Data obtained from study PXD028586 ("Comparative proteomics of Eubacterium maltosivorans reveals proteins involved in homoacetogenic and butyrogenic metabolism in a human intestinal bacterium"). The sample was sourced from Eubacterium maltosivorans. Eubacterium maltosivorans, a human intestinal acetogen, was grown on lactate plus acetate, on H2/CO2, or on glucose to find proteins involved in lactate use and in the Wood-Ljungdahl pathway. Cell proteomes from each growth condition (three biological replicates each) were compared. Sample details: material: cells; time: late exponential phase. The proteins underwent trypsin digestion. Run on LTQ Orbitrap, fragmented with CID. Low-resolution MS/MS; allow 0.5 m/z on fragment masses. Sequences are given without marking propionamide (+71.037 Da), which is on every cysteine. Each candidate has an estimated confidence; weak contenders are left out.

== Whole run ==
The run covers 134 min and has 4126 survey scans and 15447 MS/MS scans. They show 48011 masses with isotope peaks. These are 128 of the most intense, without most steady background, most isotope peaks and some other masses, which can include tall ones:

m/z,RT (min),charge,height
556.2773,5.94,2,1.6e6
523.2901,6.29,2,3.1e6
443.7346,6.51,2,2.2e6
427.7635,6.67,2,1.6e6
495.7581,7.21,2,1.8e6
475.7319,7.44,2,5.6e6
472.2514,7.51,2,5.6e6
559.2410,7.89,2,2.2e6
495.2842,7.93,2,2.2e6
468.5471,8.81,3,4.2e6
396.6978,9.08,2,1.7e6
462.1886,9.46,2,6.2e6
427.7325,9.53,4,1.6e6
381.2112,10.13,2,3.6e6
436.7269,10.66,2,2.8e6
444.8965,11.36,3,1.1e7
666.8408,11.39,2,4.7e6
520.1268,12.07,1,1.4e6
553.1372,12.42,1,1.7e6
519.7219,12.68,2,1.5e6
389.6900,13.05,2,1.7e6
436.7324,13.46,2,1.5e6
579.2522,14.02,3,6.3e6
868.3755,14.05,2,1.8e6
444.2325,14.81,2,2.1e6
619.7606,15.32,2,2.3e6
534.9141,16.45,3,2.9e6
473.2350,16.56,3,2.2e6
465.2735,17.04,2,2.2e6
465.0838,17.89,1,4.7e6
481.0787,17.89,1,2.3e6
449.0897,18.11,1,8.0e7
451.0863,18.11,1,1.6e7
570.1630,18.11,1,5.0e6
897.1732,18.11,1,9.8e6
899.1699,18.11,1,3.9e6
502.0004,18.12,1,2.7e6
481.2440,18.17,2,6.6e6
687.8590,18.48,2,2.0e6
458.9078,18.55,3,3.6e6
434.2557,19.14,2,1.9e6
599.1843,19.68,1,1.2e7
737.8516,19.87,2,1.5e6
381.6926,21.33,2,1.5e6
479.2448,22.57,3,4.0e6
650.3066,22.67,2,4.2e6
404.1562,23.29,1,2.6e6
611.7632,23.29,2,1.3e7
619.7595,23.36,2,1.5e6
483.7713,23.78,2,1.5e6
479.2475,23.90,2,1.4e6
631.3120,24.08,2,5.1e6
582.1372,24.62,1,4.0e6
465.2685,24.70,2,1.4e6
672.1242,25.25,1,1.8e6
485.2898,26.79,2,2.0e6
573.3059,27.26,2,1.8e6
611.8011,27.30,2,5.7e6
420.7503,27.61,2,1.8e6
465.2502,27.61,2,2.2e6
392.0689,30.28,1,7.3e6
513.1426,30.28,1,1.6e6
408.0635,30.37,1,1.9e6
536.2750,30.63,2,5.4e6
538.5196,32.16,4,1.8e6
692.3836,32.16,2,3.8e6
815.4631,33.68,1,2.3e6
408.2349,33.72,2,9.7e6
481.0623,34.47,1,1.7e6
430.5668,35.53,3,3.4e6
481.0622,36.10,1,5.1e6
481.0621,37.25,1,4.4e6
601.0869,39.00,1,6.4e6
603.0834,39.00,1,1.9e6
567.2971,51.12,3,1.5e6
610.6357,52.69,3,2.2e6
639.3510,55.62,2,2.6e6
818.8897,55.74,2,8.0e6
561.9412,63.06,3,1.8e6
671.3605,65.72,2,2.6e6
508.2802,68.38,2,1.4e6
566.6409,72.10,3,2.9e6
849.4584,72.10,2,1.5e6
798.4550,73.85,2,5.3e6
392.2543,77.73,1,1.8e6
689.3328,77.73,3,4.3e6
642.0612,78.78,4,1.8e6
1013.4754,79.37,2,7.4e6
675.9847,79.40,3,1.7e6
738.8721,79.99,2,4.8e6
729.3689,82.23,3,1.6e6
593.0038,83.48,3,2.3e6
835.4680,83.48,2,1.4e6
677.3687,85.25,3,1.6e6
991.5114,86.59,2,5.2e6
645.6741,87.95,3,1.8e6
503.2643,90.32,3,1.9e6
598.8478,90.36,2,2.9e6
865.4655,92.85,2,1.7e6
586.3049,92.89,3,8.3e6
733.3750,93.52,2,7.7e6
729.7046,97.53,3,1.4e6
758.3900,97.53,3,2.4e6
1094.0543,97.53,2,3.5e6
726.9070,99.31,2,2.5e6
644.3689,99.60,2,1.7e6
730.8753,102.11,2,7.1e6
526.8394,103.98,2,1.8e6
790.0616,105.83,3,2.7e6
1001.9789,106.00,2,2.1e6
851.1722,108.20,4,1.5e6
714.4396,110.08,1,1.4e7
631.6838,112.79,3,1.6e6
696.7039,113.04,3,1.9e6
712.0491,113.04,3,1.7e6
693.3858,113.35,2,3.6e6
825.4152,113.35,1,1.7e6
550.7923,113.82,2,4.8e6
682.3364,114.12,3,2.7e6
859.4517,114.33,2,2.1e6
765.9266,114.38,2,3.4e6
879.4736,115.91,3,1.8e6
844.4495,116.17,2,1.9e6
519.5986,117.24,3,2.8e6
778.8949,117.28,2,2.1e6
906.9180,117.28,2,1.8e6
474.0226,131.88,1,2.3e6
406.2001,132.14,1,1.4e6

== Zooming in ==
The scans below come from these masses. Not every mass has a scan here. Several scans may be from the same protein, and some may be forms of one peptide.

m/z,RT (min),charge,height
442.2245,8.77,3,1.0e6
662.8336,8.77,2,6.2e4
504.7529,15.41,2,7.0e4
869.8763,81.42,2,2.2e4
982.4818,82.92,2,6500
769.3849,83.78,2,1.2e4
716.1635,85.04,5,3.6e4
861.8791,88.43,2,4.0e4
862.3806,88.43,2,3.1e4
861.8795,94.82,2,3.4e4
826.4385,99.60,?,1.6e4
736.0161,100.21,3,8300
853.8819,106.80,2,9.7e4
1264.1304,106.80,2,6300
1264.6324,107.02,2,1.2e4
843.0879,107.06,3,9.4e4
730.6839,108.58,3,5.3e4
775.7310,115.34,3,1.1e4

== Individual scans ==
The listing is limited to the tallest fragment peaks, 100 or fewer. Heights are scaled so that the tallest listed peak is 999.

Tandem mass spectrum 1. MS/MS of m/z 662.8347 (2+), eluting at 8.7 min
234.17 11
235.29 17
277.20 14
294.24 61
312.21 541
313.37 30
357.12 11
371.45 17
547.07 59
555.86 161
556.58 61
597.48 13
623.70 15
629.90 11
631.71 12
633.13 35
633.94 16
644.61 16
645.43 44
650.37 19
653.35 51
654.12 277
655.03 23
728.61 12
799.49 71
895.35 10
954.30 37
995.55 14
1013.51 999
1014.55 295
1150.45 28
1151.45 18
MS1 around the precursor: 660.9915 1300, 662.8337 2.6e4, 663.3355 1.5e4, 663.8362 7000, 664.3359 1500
Sequence: VDRPESTLDHR (99%)
Protein: DUF1015 domain-containing protein (CPZ25_016595, A0A4P9CDU8)
Annotated peaks: 1013.51 (b9); 312.21 (y2); 1014.55 (b9 isotope); 654.12 (precursor-H2O 2+); 555.86 (y9 2+); 294.24 (y2-H2O); 547.07 (y9-H2O 2+); 954.30 (y8); 1150.45 (b10); 1151.45 (b10 isotope)

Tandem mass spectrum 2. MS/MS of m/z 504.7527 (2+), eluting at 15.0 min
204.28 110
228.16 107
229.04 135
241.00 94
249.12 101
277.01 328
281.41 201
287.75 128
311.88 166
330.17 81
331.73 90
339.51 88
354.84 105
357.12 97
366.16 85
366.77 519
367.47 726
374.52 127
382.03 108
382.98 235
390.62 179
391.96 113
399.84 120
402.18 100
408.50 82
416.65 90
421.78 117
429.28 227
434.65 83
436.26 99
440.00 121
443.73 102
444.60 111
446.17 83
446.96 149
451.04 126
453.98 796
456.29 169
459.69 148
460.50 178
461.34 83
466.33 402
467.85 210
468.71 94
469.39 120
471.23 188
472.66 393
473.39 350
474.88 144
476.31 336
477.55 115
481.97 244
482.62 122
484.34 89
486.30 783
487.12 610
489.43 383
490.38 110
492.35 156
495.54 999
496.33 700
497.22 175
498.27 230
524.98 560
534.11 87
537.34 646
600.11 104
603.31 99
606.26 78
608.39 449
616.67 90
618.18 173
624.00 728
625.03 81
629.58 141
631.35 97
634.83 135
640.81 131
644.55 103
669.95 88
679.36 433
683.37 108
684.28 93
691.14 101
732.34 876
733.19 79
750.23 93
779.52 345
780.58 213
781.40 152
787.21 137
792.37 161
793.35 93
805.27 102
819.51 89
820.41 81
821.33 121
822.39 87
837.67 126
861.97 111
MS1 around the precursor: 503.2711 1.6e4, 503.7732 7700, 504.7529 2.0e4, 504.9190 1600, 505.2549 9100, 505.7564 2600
Sequence: EEAAAAVYGK (99%)
Protein: DUF1015 domain-containing protein (CPZ25_016595, A0A4P9CDU8)
Annotated peaks: 495.54 (precursor-H2O 2+); 367.47 (y3); 537.34 (y5); 608.39 (y6); 679.36 (y7); 466.33 (y4); 204.28 (y2); 805.27 (b8); 330.17 (b3)

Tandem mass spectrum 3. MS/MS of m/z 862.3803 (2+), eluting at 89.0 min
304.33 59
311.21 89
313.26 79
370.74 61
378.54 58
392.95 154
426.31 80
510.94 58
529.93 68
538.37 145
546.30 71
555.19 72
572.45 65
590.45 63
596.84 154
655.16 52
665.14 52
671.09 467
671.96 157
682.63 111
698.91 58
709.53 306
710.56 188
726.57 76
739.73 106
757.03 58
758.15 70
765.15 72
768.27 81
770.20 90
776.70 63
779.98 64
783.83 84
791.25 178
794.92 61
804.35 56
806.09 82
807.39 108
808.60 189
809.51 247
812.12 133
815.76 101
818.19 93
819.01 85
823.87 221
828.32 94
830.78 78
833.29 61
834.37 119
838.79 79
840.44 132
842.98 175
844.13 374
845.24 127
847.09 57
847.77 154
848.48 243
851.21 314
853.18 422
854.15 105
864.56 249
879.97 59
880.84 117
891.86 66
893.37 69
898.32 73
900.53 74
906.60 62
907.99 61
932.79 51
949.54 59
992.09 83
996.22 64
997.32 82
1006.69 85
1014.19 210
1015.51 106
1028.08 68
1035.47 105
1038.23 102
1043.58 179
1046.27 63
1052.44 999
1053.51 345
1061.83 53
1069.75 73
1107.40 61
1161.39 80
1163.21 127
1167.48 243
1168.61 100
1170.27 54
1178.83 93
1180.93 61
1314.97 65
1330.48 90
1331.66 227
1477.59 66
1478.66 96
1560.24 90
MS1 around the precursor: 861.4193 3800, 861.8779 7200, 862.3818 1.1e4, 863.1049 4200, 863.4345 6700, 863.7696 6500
Sequence: MNM(ox)YDPFVYEQAAK with an M+1 precursor (80%); else M(ox)NMYDPFVYEQAAK with an M+1 precursor (20%)
Same sequence; the site is what is uncertain.
Protein: DUF1015 domain-containing protein (CPZ25_016595, A0A4P9CDU8)
Annotated peaks for the leading candidate: 1052.44 (y9); 671.09 (b5); 853.18 (precursor-H2O 2+); 1053.51 (y9 isotope); 709.53 (y6); 1167.48 (y10); 1014.19 (b8); 791.25 (y7-NH3); 671.96 (b5 isotope); 392.95 (b3); 1035.47 (y9-NH3); 1168.61 (y10 isotope); 1330.48 (y11); 997.32 (b8-NH3); 768.27 (b6); 898.32 (b7-NH3); 546.30 (y5); 996.22 (b8-H2O)

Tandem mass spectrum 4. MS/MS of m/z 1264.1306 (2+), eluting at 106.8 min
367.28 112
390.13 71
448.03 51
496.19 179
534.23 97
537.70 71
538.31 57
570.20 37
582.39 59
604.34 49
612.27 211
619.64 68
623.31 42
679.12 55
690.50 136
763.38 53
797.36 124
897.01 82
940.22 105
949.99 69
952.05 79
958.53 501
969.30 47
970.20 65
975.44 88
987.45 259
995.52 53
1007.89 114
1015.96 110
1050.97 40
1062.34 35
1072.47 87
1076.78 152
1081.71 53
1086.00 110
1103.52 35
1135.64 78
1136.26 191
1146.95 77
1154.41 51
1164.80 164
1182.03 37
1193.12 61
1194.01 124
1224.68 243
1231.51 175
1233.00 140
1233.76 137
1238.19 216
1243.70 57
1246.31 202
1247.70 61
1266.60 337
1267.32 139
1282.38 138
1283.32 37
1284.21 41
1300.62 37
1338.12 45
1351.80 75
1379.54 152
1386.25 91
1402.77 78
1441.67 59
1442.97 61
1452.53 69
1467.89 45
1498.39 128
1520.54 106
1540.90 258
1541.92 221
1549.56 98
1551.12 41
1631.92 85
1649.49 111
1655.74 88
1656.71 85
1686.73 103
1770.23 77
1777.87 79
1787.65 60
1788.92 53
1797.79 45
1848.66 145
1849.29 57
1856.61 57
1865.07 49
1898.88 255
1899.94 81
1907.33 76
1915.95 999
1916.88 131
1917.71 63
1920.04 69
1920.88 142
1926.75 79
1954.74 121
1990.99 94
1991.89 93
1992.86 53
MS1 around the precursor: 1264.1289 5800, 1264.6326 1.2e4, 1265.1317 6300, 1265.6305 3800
Sequence: AADVAALPYDVYNREEAAAAVYGK (99%)
Protein: DUF1015 domain-containing protein (CPZ25_016595, A0A4P9CDU8)
Annotated peaks: 1915.95 (y17); 958.53 (y17 2+); 987.45 (b10); 1540.90 (y14); 1898.88 (y17-NH3); 1541.92 (y14 isotope); 612.27 (b7); 1231.51 (b12-H2O); 1164.80 (y11); 1848.66 (b17); 1916.88 (y17 isotope); 367.28 (y3); 1086.00 (y20 2+); 1990.99 (b19); 1991.89 (b19 isotope); 1655.74 (y15); 1631.92 (b15-NH3); 1656.71 (y15 isotope); 1899.94 (y17-NH3 isotope); 1777.87 (b16); 1135.64 (y21 2+); 1920.04 (b18); 1193.12 (y22 2+); 1441.67 (y13)

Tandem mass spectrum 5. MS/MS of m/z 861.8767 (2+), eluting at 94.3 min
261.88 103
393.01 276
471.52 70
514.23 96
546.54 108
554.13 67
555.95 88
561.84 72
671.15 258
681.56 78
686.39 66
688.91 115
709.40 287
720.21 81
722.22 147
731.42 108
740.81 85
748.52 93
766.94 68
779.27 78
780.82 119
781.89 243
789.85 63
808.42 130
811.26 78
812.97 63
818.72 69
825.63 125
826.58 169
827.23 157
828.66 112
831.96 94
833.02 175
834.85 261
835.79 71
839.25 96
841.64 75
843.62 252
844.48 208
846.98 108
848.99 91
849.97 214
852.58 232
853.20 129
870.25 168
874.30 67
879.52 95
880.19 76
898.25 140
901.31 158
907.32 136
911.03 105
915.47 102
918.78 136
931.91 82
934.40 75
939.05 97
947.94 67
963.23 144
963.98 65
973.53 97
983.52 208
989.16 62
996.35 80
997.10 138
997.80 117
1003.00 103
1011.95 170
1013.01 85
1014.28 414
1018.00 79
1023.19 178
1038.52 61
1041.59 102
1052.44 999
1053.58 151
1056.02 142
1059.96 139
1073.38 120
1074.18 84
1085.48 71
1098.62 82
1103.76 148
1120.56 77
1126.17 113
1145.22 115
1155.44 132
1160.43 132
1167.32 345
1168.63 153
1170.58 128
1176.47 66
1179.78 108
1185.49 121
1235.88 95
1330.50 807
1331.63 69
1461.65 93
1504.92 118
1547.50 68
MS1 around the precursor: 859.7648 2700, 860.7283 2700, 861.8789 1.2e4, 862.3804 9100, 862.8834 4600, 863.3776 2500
Sequence: M(ox)NMYDPFVYEQAAK (95%)
Protein: DUF1015 domain-containing protein (CPZ25_016595, A0A4P9CDU8)
Annotated peaks: 1052.44 (y9); 1330.50 (y11); 1014.28 (b8); 1167.32 (y10); 709.40 (y6); 393.01 (b3); 671.15 (b5); 1053.58 (y9 isotope); 898.25 (b7-NH3); 1160.43 (b9-NH3); 808.42 (y7); 731.42 (y12 2+); 261.88 (b2); 1461.65 (y12); 555.95 (b4); 996.35 (b8-H2O); 779.27 (y13-H2O 2+); 1331.63 (y11 isotope)

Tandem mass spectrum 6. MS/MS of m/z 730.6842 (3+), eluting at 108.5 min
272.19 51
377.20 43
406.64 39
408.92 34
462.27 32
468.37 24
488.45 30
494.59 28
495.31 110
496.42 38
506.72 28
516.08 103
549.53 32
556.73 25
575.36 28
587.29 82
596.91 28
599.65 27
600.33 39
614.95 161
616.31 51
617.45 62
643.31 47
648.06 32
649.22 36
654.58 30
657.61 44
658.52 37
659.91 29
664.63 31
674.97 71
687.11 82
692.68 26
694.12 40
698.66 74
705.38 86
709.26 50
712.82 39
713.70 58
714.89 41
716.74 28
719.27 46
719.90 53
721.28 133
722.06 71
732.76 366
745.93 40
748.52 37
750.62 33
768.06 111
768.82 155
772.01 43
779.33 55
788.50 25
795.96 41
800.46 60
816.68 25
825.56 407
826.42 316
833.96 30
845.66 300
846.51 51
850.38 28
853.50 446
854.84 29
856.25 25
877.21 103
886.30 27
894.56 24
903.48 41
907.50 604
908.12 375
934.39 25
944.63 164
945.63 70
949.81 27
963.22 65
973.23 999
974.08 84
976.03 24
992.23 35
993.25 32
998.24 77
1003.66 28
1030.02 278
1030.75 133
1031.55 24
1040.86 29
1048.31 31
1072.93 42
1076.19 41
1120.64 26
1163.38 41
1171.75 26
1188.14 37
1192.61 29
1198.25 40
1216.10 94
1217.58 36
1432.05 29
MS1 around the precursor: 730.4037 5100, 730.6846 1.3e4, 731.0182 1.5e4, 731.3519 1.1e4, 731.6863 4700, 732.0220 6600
Sequence: MNMYDPFVYEQAAKNLQK (90%)
Protein: DUF1015 domain-containing protein (CPZ25_016595, A0A4P9CDU8)
Annotated peaks: 973.23 (y16 2+); 907.50 (y15 2+); 825.56 (y14 2+); 1030.02 (y17 2+); 768.82 (y13 2+); 687.11 (y17 3+); 719.90 (y12 2+); 377.20 (b3); 1192.61 (y10); 596.91 (y10 2+)

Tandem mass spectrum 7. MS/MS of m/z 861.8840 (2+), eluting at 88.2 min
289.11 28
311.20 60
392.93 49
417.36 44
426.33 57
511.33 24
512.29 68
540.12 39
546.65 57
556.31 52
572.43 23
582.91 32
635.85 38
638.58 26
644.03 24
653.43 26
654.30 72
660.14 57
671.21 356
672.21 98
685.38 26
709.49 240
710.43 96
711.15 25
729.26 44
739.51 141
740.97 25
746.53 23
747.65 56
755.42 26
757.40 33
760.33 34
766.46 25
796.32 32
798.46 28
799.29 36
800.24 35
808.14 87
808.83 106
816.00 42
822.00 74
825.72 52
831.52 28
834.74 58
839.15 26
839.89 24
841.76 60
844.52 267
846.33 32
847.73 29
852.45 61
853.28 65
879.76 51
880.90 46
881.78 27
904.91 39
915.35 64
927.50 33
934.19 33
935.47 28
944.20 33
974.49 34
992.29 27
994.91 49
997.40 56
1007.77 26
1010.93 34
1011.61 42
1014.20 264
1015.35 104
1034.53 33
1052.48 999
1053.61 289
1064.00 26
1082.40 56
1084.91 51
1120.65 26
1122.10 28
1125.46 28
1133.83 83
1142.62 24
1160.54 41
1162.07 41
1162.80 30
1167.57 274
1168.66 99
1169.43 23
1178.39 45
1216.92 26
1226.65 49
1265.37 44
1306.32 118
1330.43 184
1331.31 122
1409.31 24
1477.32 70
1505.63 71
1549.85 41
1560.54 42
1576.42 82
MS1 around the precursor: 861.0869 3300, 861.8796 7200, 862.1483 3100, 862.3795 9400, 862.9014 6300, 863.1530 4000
Same precursor as scan 5, but 6 min earlier. A modification may sit on another residue here, which would move the fragments between the two sites. Recurring here: scan 5's b3, b5, b8, y6, y7, y9, y10 and y11.
Sequence: MNM(ox)YDPFVYEQAAK (98%)
Protein: DUF1015 domain-containing protein (CPZ25_016595, A0A4P9CDU8)
Annotated peaks: 1052.48 (y9); 671.21 (b5); 1053.61 (y9 isotope); 1167.57 (y10); 1014.20 (b8); 709.49 (y6); 1330.43 (y11); 739.51 (y12 2+); 1331.31 (y11 isotope); 1306.32 (b10); 1015.35 (b8 isotope); 1168.66 (y10 isotope); 672.21 (b5 isotope); 710.43 (y6 isotope); 808.14 (y7); 1576.42 (b13); 1505.63 (b12); 915.35 (b7); 392.93 (b3); 289.11 (y3)

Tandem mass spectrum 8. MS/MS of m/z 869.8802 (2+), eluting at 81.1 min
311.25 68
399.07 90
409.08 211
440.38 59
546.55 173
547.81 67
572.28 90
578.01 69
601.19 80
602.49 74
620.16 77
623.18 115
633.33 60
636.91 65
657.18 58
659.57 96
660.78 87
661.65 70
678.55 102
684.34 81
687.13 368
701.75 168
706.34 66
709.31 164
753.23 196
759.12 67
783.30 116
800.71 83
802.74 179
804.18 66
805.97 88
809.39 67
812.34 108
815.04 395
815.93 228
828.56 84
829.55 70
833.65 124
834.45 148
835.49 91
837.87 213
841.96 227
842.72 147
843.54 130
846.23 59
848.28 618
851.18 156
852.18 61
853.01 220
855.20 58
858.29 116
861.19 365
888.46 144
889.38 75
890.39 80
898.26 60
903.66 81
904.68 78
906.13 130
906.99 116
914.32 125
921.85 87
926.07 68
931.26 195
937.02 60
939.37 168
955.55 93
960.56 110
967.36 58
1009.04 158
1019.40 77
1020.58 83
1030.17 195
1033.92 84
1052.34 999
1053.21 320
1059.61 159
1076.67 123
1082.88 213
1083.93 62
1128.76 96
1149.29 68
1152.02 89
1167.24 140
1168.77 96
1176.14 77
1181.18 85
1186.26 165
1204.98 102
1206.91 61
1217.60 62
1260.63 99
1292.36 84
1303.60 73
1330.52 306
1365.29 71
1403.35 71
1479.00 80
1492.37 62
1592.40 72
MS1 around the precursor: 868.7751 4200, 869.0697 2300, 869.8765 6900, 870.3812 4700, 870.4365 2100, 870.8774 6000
Compared with scan 7, the neutral mass is about 15.99 Da heavier. Recurring here: that scan's y6, y9 and y11. Moved by the same mass: scan 7's b3 to 409.08, b5 to 687.13, b7 to 931.26.
Sequence: M(ox)NM(ox)YDPFVYEQAAK (99%)
Protein: DUF1015 domain-containing protein (CPZ25_016595, A0A4P9CDU8)
Annotated peaks: 1052.34 (y9); 687.13 (b5); 861.19 (precursor-H2O 2+); 1053.21 (y9 isotope); 1330.52 (y11); 409.08 (b3); 931.26 (b7); 709.31 (y6); 914.32 (b7-NH3); 955.55 (y8); 399.07 (y4-H2O)

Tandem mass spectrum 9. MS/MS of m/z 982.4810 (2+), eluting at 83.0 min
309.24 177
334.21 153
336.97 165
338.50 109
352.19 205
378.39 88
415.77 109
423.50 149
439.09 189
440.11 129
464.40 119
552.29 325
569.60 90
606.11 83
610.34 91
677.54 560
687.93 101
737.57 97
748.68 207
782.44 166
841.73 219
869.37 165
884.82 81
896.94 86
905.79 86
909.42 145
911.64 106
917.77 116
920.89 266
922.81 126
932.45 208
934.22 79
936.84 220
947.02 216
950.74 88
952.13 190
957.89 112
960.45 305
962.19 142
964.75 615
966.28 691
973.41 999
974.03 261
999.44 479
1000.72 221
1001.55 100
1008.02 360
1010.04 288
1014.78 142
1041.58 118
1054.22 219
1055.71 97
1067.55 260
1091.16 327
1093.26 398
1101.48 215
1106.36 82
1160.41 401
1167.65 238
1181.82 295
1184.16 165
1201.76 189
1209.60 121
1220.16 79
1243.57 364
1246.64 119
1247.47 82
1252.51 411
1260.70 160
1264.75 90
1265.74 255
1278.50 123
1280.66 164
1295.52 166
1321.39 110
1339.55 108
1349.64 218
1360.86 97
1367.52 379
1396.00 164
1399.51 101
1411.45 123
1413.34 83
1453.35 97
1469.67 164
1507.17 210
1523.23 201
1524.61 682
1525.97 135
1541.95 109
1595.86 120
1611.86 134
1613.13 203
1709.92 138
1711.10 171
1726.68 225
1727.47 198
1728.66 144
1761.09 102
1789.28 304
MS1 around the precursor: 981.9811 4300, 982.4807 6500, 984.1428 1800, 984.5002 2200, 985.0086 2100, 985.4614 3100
Sequence: HVDACNANTGPIFLTYR with an M+1 precursor (98%)
Protein: DUF1015 domain-containing protein (CPZ25_016595, A0A4P9CDU8)
Annotated peaks: 966.28 (y8); 1524.61 (b14); 1252.51 (y11); 552.29 (y4); 1067.55 (y9); 1726.68 (y15); 1054.22 (b10); 1349.64 (y12-NH3); 352.19 (b3); 439.09 (y3); 782.44 (b7); 334.21 (b3-H2O); 909.42 (y7); 1611.86 (y14); 1411.45 (b13); 1246.64 (b12-H2O)

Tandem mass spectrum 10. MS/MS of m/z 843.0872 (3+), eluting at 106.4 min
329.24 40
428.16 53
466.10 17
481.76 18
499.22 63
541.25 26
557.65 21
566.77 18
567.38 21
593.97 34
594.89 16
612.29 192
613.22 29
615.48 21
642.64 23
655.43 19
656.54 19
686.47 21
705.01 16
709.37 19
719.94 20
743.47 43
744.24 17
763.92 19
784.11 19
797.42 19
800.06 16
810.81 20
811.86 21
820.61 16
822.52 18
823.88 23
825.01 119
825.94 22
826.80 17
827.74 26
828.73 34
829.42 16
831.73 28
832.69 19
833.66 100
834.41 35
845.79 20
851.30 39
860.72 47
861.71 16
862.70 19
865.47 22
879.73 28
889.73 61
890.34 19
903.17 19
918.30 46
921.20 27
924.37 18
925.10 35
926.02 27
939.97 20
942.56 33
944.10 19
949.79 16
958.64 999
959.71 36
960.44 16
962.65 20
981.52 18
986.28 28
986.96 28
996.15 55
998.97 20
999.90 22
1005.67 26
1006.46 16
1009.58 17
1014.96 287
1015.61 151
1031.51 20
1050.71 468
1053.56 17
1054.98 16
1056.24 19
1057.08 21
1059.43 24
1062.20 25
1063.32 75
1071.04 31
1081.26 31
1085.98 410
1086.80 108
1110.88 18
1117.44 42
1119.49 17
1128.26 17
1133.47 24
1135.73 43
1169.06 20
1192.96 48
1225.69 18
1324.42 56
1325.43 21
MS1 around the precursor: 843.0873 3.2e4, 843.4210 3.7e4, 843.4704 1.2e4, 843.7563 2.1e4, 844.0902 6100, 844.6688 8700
The same neutral mass as scan 4, at another charge and at about the same time. The peaks in common include scan 4's b7, y17 2+, y20 2+ and y21 2+.
Sequence: AADVAALPYDVYNREEAAAAVYGK (99%)
Protein: DUF1015 domain-containing protein (CPZ25_016595, A0A4P9CDU8)
Annotated peaks: 958.64 (y17 2+); 1050.71 (y19 2+); 1085.98 (y20 2+); 1014.96 (y18 2+); 612.29 (b7); 825.01 (b15 2+); 499.22 (b6); 996.15 (b19 2+); 428.16 (b5); 1135.73 (y21 2+); 925.10 (b17 2+); 613.22 (b7 isotope)

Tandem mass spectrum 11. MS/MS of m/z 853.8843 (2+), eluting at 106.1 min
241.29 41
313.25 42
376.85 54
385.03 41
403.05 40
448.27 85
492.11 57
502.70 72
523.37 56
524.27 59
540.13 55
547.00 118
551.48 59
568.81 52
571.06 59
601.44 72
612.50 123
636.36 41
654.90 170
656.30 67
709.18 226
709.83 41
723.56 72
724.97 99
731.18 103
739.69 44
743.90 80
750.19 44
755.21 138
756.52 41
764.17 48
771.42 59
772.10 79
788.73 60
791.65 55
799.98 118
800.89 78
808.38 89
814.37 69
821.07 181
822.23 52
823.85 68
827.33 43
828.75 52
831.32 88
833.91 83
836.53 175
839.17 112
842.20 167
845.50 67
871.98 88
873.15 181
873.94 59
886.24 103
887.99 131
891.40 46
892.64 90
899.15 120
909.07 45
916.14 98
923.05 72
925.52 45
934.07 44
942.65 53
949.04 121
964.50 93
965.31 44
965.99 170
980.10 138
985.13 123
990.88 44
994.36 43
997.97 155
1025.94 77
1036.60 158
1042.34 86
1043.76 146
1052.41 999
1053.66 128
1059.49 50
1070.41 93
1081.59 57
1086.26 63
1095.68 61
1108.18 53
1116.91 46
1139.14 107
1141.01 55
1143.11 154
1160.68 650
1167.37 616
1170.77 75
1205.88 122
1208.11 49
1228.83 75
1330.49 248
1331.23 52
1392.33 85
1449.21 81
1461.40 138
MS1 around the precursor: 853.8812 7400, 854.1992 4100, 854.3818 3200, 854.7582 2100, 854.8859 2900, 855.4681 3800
Against scan 5, the neutral mass is about 15.98 Da lighter. The peaks in common include scan 5's y6, y7, y9, y10, y11 and y12 2+. Shifted by that mass: that scan's b3 to 376.85, b4 to 540.13, b5 to 654.90.
Sequence: MNMYDPFVYEQAAK (99%)
Protein: DUF1015 domain-containing protein (CPZ25_016595, A0A4P9CDU8)
Annotated peaks: 1052.41 (y9); 1167.37 (y10); 1330.49 (y11); 709.18 (y6); 654.90 (b5); 1461.40 (y12 or a12); 899.15 (b7); 731.18 (y12 2+); 808.38 (y7); 540.13 (b4); 376.85 (b3)

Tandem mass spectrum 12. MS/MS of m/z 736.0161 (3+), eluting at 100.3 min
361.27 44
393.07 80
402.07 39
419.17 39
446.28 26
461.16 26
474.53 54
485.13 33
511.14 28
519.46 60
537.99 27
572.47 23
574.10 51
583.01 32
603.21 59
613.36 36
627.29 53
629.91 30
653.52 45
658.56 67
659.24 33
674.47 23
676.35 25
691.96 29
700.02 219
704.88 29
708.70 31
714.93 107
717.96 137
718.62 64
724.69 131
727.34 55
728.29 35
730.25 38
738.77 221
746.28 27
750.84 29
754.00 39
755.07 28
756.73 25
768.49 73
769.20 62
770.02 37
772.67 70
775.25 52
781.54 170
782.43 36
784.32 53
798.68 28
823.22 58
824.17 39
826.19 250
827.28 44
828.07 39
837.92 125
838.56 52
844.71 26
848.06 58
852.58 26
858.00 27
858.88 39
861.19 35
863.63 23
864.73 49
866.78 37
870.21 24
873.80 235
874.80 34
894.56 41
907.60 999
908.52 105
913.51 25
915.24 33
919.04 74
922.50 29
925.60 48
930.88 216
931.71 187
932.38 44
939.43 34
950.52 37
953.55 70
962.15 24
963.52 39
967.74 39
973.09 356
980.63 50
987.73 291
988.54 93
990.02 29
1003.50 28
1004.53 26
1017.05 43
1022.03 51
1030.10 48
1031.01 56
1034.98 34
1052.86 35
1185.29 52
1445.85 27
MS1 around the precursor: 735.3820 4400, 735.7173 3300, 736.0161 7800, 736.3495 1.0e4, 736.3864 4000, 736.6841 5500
Sequence: M(ox)NMYDPFVYEQAAKNLQK (90%); else MNM(ox)YDPFVYEQAAKNLQK (5%)
Same sequence; the site is what is uncertain.
Protein: DUF1015 domain-containing protein (CPZ25_016595, A0A4P9CDU8)
Annotated peaks for the leading candidate: 907.60 (y15 2+); 973.09 (y16 2+); 826.19 (y14 2+); 717.96 (b11 2+); 772.67 (y7)

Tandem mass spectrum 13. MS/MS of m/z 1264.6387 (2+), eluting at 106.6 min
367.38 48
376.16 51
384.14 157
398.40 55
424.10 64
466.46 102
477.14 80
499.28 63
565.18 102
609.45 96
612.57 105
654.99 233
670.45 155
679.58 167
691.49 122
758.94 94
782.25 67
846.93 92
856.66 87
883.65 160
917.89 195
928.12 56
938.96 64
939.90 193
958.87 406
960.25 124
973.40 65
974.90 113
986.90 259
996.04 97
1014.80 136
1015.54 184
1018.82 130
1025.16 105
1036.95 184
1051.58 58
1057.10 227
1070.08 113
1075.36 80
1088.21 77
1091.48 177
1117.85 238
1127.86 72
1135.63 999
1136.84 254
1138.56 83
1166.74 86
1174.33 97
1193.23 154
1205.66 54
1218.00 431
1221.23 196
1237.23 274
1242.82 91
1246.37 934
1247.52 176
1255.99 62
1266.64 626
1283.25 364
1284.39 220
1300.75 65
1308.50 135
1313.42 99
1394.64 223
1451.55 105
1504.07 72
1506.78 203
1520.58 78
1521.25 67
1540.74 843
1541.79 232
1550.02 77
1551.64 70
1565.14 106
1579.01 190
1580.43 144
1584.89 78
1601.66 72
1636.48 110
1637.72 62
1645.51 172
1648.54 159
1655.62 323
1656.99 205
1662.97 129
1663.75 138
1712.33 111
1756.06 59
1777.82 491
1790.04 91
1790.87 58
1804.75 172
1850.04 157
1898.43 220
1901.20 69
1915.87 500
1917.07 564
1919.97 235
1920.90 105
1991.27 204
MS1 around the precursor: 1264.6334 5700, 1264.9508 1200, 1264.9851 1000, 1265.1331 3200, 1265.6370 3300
Sequence: AADVAALPYDVYNREEAAAAVYGK with an M+1 precursor (99%)
Protein: DUF1015 domain-containing protein (CPZ25_016595, A0A4P9CDU8)
Annotated peaks: 1135.63 (y21 2+); 1540.74 (y14); 1917.07 (y17 isotope); 1915.87 (y17); 1777.82 (b16); 958.87 (y17 2+); 1655.62 (y15); 1919.97 (b18); 1541.79 (y14 isotope); 679.58 (y7); 1193.23 (y22 2+); 691.49 (b8-H2O); 1920.90 (b18 isotope); 466.46 (y4); 996.04 (b19 2+); 499.28 (b6); 367.38 (y3)

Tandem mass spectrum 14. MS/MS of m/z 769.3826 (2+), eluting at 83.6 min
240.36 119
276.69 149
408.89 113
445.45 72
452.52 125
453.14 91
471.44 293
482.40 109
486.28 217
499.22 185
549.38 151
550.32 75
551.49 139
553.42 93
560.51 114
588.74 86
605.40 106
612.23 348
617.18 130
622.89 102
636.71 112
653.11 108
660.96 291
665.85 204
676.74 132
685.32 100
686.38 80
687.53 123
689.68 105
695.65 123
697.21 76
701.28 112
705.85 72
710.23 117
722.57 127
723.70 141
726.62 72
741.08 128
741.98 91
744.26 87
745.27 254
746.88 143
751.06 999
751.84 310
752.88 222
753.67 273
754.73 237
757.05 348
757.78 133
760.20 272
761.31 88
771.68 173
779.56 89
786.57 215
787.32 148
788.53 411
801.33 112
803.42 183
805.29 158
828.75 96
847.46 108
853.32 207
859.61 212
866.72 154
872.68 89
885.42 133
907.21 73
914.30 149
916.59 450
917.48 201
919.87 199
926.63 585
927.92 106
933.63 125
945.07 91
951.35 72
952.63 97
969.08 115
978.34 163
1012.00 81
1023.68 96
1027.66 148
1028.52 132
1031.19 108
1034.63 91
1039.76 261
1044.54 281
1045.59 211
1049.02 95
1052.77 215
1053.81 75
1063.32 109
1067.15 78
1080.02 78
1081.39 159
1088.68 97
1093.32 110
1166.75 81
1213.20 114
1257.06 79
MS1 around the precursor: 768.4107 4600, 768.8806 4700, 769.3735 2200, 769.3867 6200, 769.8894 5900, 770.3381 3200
Compared with scan 4, this peptide measures about 989.50 Da lighter. Recurring here: scan 4's b7. Moved by the same mass: scan 4's y14 to 551.49 (y4 here), y17 to 926.63 (y7 here).
Sequence: AADVAALPYDVYNR (90%)
Protein: DUF1015 domain-containing protein (CPZ25_016595, A0A4P9CDU8)
Annotated peaks: 926.63 (y7); 612.23 (b7); 1039.76 (y8); 499.22 (b6); 551.49 (y4); 872.68 (b9)

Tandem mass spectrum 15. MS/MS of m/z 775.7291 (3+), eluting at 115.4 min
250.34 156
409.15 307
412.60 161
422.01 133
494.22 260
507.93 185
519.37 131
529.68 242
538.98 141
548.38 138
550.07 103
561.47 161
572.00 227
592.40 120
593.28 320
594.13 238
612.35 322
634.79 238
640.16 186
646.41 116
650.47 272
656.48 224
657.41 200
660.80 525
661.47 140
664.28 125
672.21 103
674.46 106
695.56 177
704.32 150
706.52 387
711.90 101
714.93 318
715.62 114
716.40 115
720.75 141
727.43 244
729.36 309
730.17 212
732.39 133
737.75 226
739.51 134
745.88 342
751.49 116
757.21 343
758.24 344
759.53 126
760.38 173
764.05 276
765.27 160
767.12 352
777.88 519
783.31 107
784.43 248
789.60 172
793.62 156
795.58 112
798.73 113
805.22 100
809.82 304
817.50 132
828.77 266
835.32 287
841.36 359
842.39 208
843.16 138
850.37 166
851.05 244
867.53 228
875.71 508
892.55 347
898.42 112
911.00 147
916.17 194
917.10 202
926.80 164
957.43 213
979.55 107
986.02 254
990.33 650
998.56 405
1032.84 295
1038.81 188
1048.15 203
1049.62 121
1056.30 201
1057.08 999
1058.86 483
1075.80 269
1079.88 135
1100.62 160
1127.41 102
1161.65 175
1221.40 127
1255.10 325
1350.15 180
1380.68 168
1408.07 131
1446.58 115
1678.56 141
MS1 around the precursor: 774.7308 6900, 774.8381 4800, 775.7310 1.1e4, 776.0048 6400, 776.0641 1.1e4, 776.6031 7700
Sequence: VIAQDEKPGLYLYELVM(ox)DGR (99%)
Protein: DUF1015 domain-containing protein (CPZ25_016595, A0A4P9CDU8)
Annotated peaks: 1057.08 (y18 2+); 990.33 (b17 2+); 998.56 (y8); 706.52 (y6); 745.88 (b13 2+); 593.28 (y5); 835.32 (y7); 494.22 (y4); 784.43 (b7); 656.48 (b6); 957.43 (y16 2+); 817.50 (y7-H2O); 664.28 (b12 2+)

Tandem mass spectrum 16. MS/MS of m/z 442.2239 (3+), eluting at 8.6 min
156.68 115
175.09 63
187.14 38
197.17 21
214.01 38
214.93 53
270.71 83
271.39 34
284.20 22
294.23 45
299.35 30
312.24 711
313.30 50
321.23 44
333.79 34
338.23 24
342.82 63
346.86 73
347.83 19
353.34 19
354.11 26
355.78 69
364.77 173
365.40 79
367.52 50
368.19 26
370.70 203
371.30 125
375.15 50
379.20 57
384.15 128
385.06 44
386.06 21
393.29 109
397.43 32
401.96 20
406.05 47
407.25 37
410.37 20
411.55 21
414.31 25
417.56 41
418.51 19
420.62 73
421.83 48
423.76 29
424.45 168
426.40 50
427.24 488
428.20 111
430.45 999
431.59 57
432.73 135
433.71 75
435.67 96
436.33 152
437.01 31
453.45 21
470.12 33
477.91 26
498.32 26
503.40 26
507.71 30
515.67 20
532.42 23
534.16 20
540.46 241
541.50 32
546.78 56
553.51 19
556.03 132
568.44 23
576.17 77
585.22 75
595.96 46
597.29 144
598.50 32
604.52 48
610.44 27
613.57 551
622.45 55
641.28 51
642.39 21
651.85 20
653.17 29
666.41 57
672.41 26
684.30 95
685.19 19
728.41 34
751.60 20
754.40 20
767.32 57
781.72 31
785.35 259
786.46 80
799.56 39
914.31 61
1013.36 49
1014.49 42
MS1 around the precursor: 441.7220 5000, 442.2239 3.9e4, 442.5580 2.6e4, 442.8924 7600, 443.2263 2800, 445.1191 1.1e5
Sequence: VDRPESTLDHR (99%)
Protein: DUF1015 domain-containing protein (CPZ25_016595, A0A4P9CDU8)
Annotated peaks: 312.24 (y2); 613.57 (y10 2+); 427.24 (y3); 785.35 (b7); 540.46 (y4); 364.77 (y6 2+); 436.33 (precursor-H2O 3+); 597.29 (b5); 556.03 (y9 2+); 384.15 (b7-H2O 2+ or b10 3+); 371.30 (b3); 156.68 (y2 2+); 428.20 (y3 isotope); 393.29 (b7 2+); 684.30 (b6); 270.71 (y4 2+); 786.46 (b7 isotope); 175.09 (y1); 641.28 (y5); 187.14 (a2); 728.41 (y6); 541.50 (y4 isotope); 642.39 (y5 isotope); 685.19 (b6 isotope)

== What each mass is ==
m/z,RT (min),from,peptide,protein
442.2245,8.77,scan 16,VDRPESTLDHR,DUF1015 domain-containing protein (A0A4P9CDU8)
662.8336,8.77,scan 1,VDRPESTLDHR,DUF1015 domain-containing protein (A0A4P9CDU8)
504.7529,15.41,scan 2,EEAAAAVYGK,DUF1015 domain-containing protein (A0A4P9CDU8)
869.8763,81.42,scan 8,M(ox)NM(ox)YDPFVYEQAAK,DUF1015 domain-containing protein (A0A4P9CDU8)
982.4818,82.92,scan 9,HVDACNANTGPIFLTYR with an M+1 precursor,DUF1015 domain-containing protein (A0A4P9CDU8)
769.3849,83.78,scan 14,AADVAALPYDVYNR,DUF1015 domain-containing protein (A0A4P9CDU8)
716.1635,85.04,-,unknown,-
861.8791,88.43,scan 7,MNM(ox)YDPFVYEQAAK,DUF1015 domain-containing protein (A0A4P9CDU8)
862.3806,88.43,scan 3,MNM(ox)YDPFVYEQAAK with an M+1 precursor (site uncertain),DUF1015 domain-containing protein (A0A4P9CDU8)
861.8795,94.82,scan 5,M(ox)NMYDPFVYEQAAK,DUF1015 domain-containing protein (A0A4P9CDU8)
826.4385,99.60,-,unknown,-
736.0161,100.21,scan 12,M(ox)NMYDPFVYEQAAKNLQK (site uncertain),DUF1015 domain-containing protein (A0A4P9CDU8)
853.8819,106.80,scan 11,MNMYDPFVYEQAAK,DUF1015 domain-containing protein (A0A4P9CDU8)
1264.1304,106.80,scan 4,AADVAALPYDVYNREEAAAAVYGK,DUF1015 domain-containing protein (A0A4P9CDU8)
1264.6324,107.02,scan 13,AADVAALPYDVYNREEAAAAVYGK with an M+1 precursor,DUF1015 domain-containing protein (A0A4P9CDU8)
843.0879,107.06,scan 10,AADVAALPYDVYNREEAAAAVYGK,DUF1015 domain-containing protein (A0A4P9CDU8)
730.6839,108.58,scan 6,MNMYDPFVYEQAAKNLQK,DUF1015 domain-containing protein (A0A4P9CDU8)
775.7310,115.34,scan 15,VIAQDEKPGLYLYELVM(ox)DGR,DUF1015 domain-containing protein (A0A4P9CDU8)

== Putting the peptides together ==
- Scans 1, 2, 3, 4, 5, 6, 7, 8, 9, 10, 11, 12, 13, 14, 15 and 16: 8 peptides of DUF1015 domain-containing protein (CPZ25_016595, A0A4P9CDU8). These scans cover residues 17-40, 47-75, 81-100 and 136-152 of its 413 residues.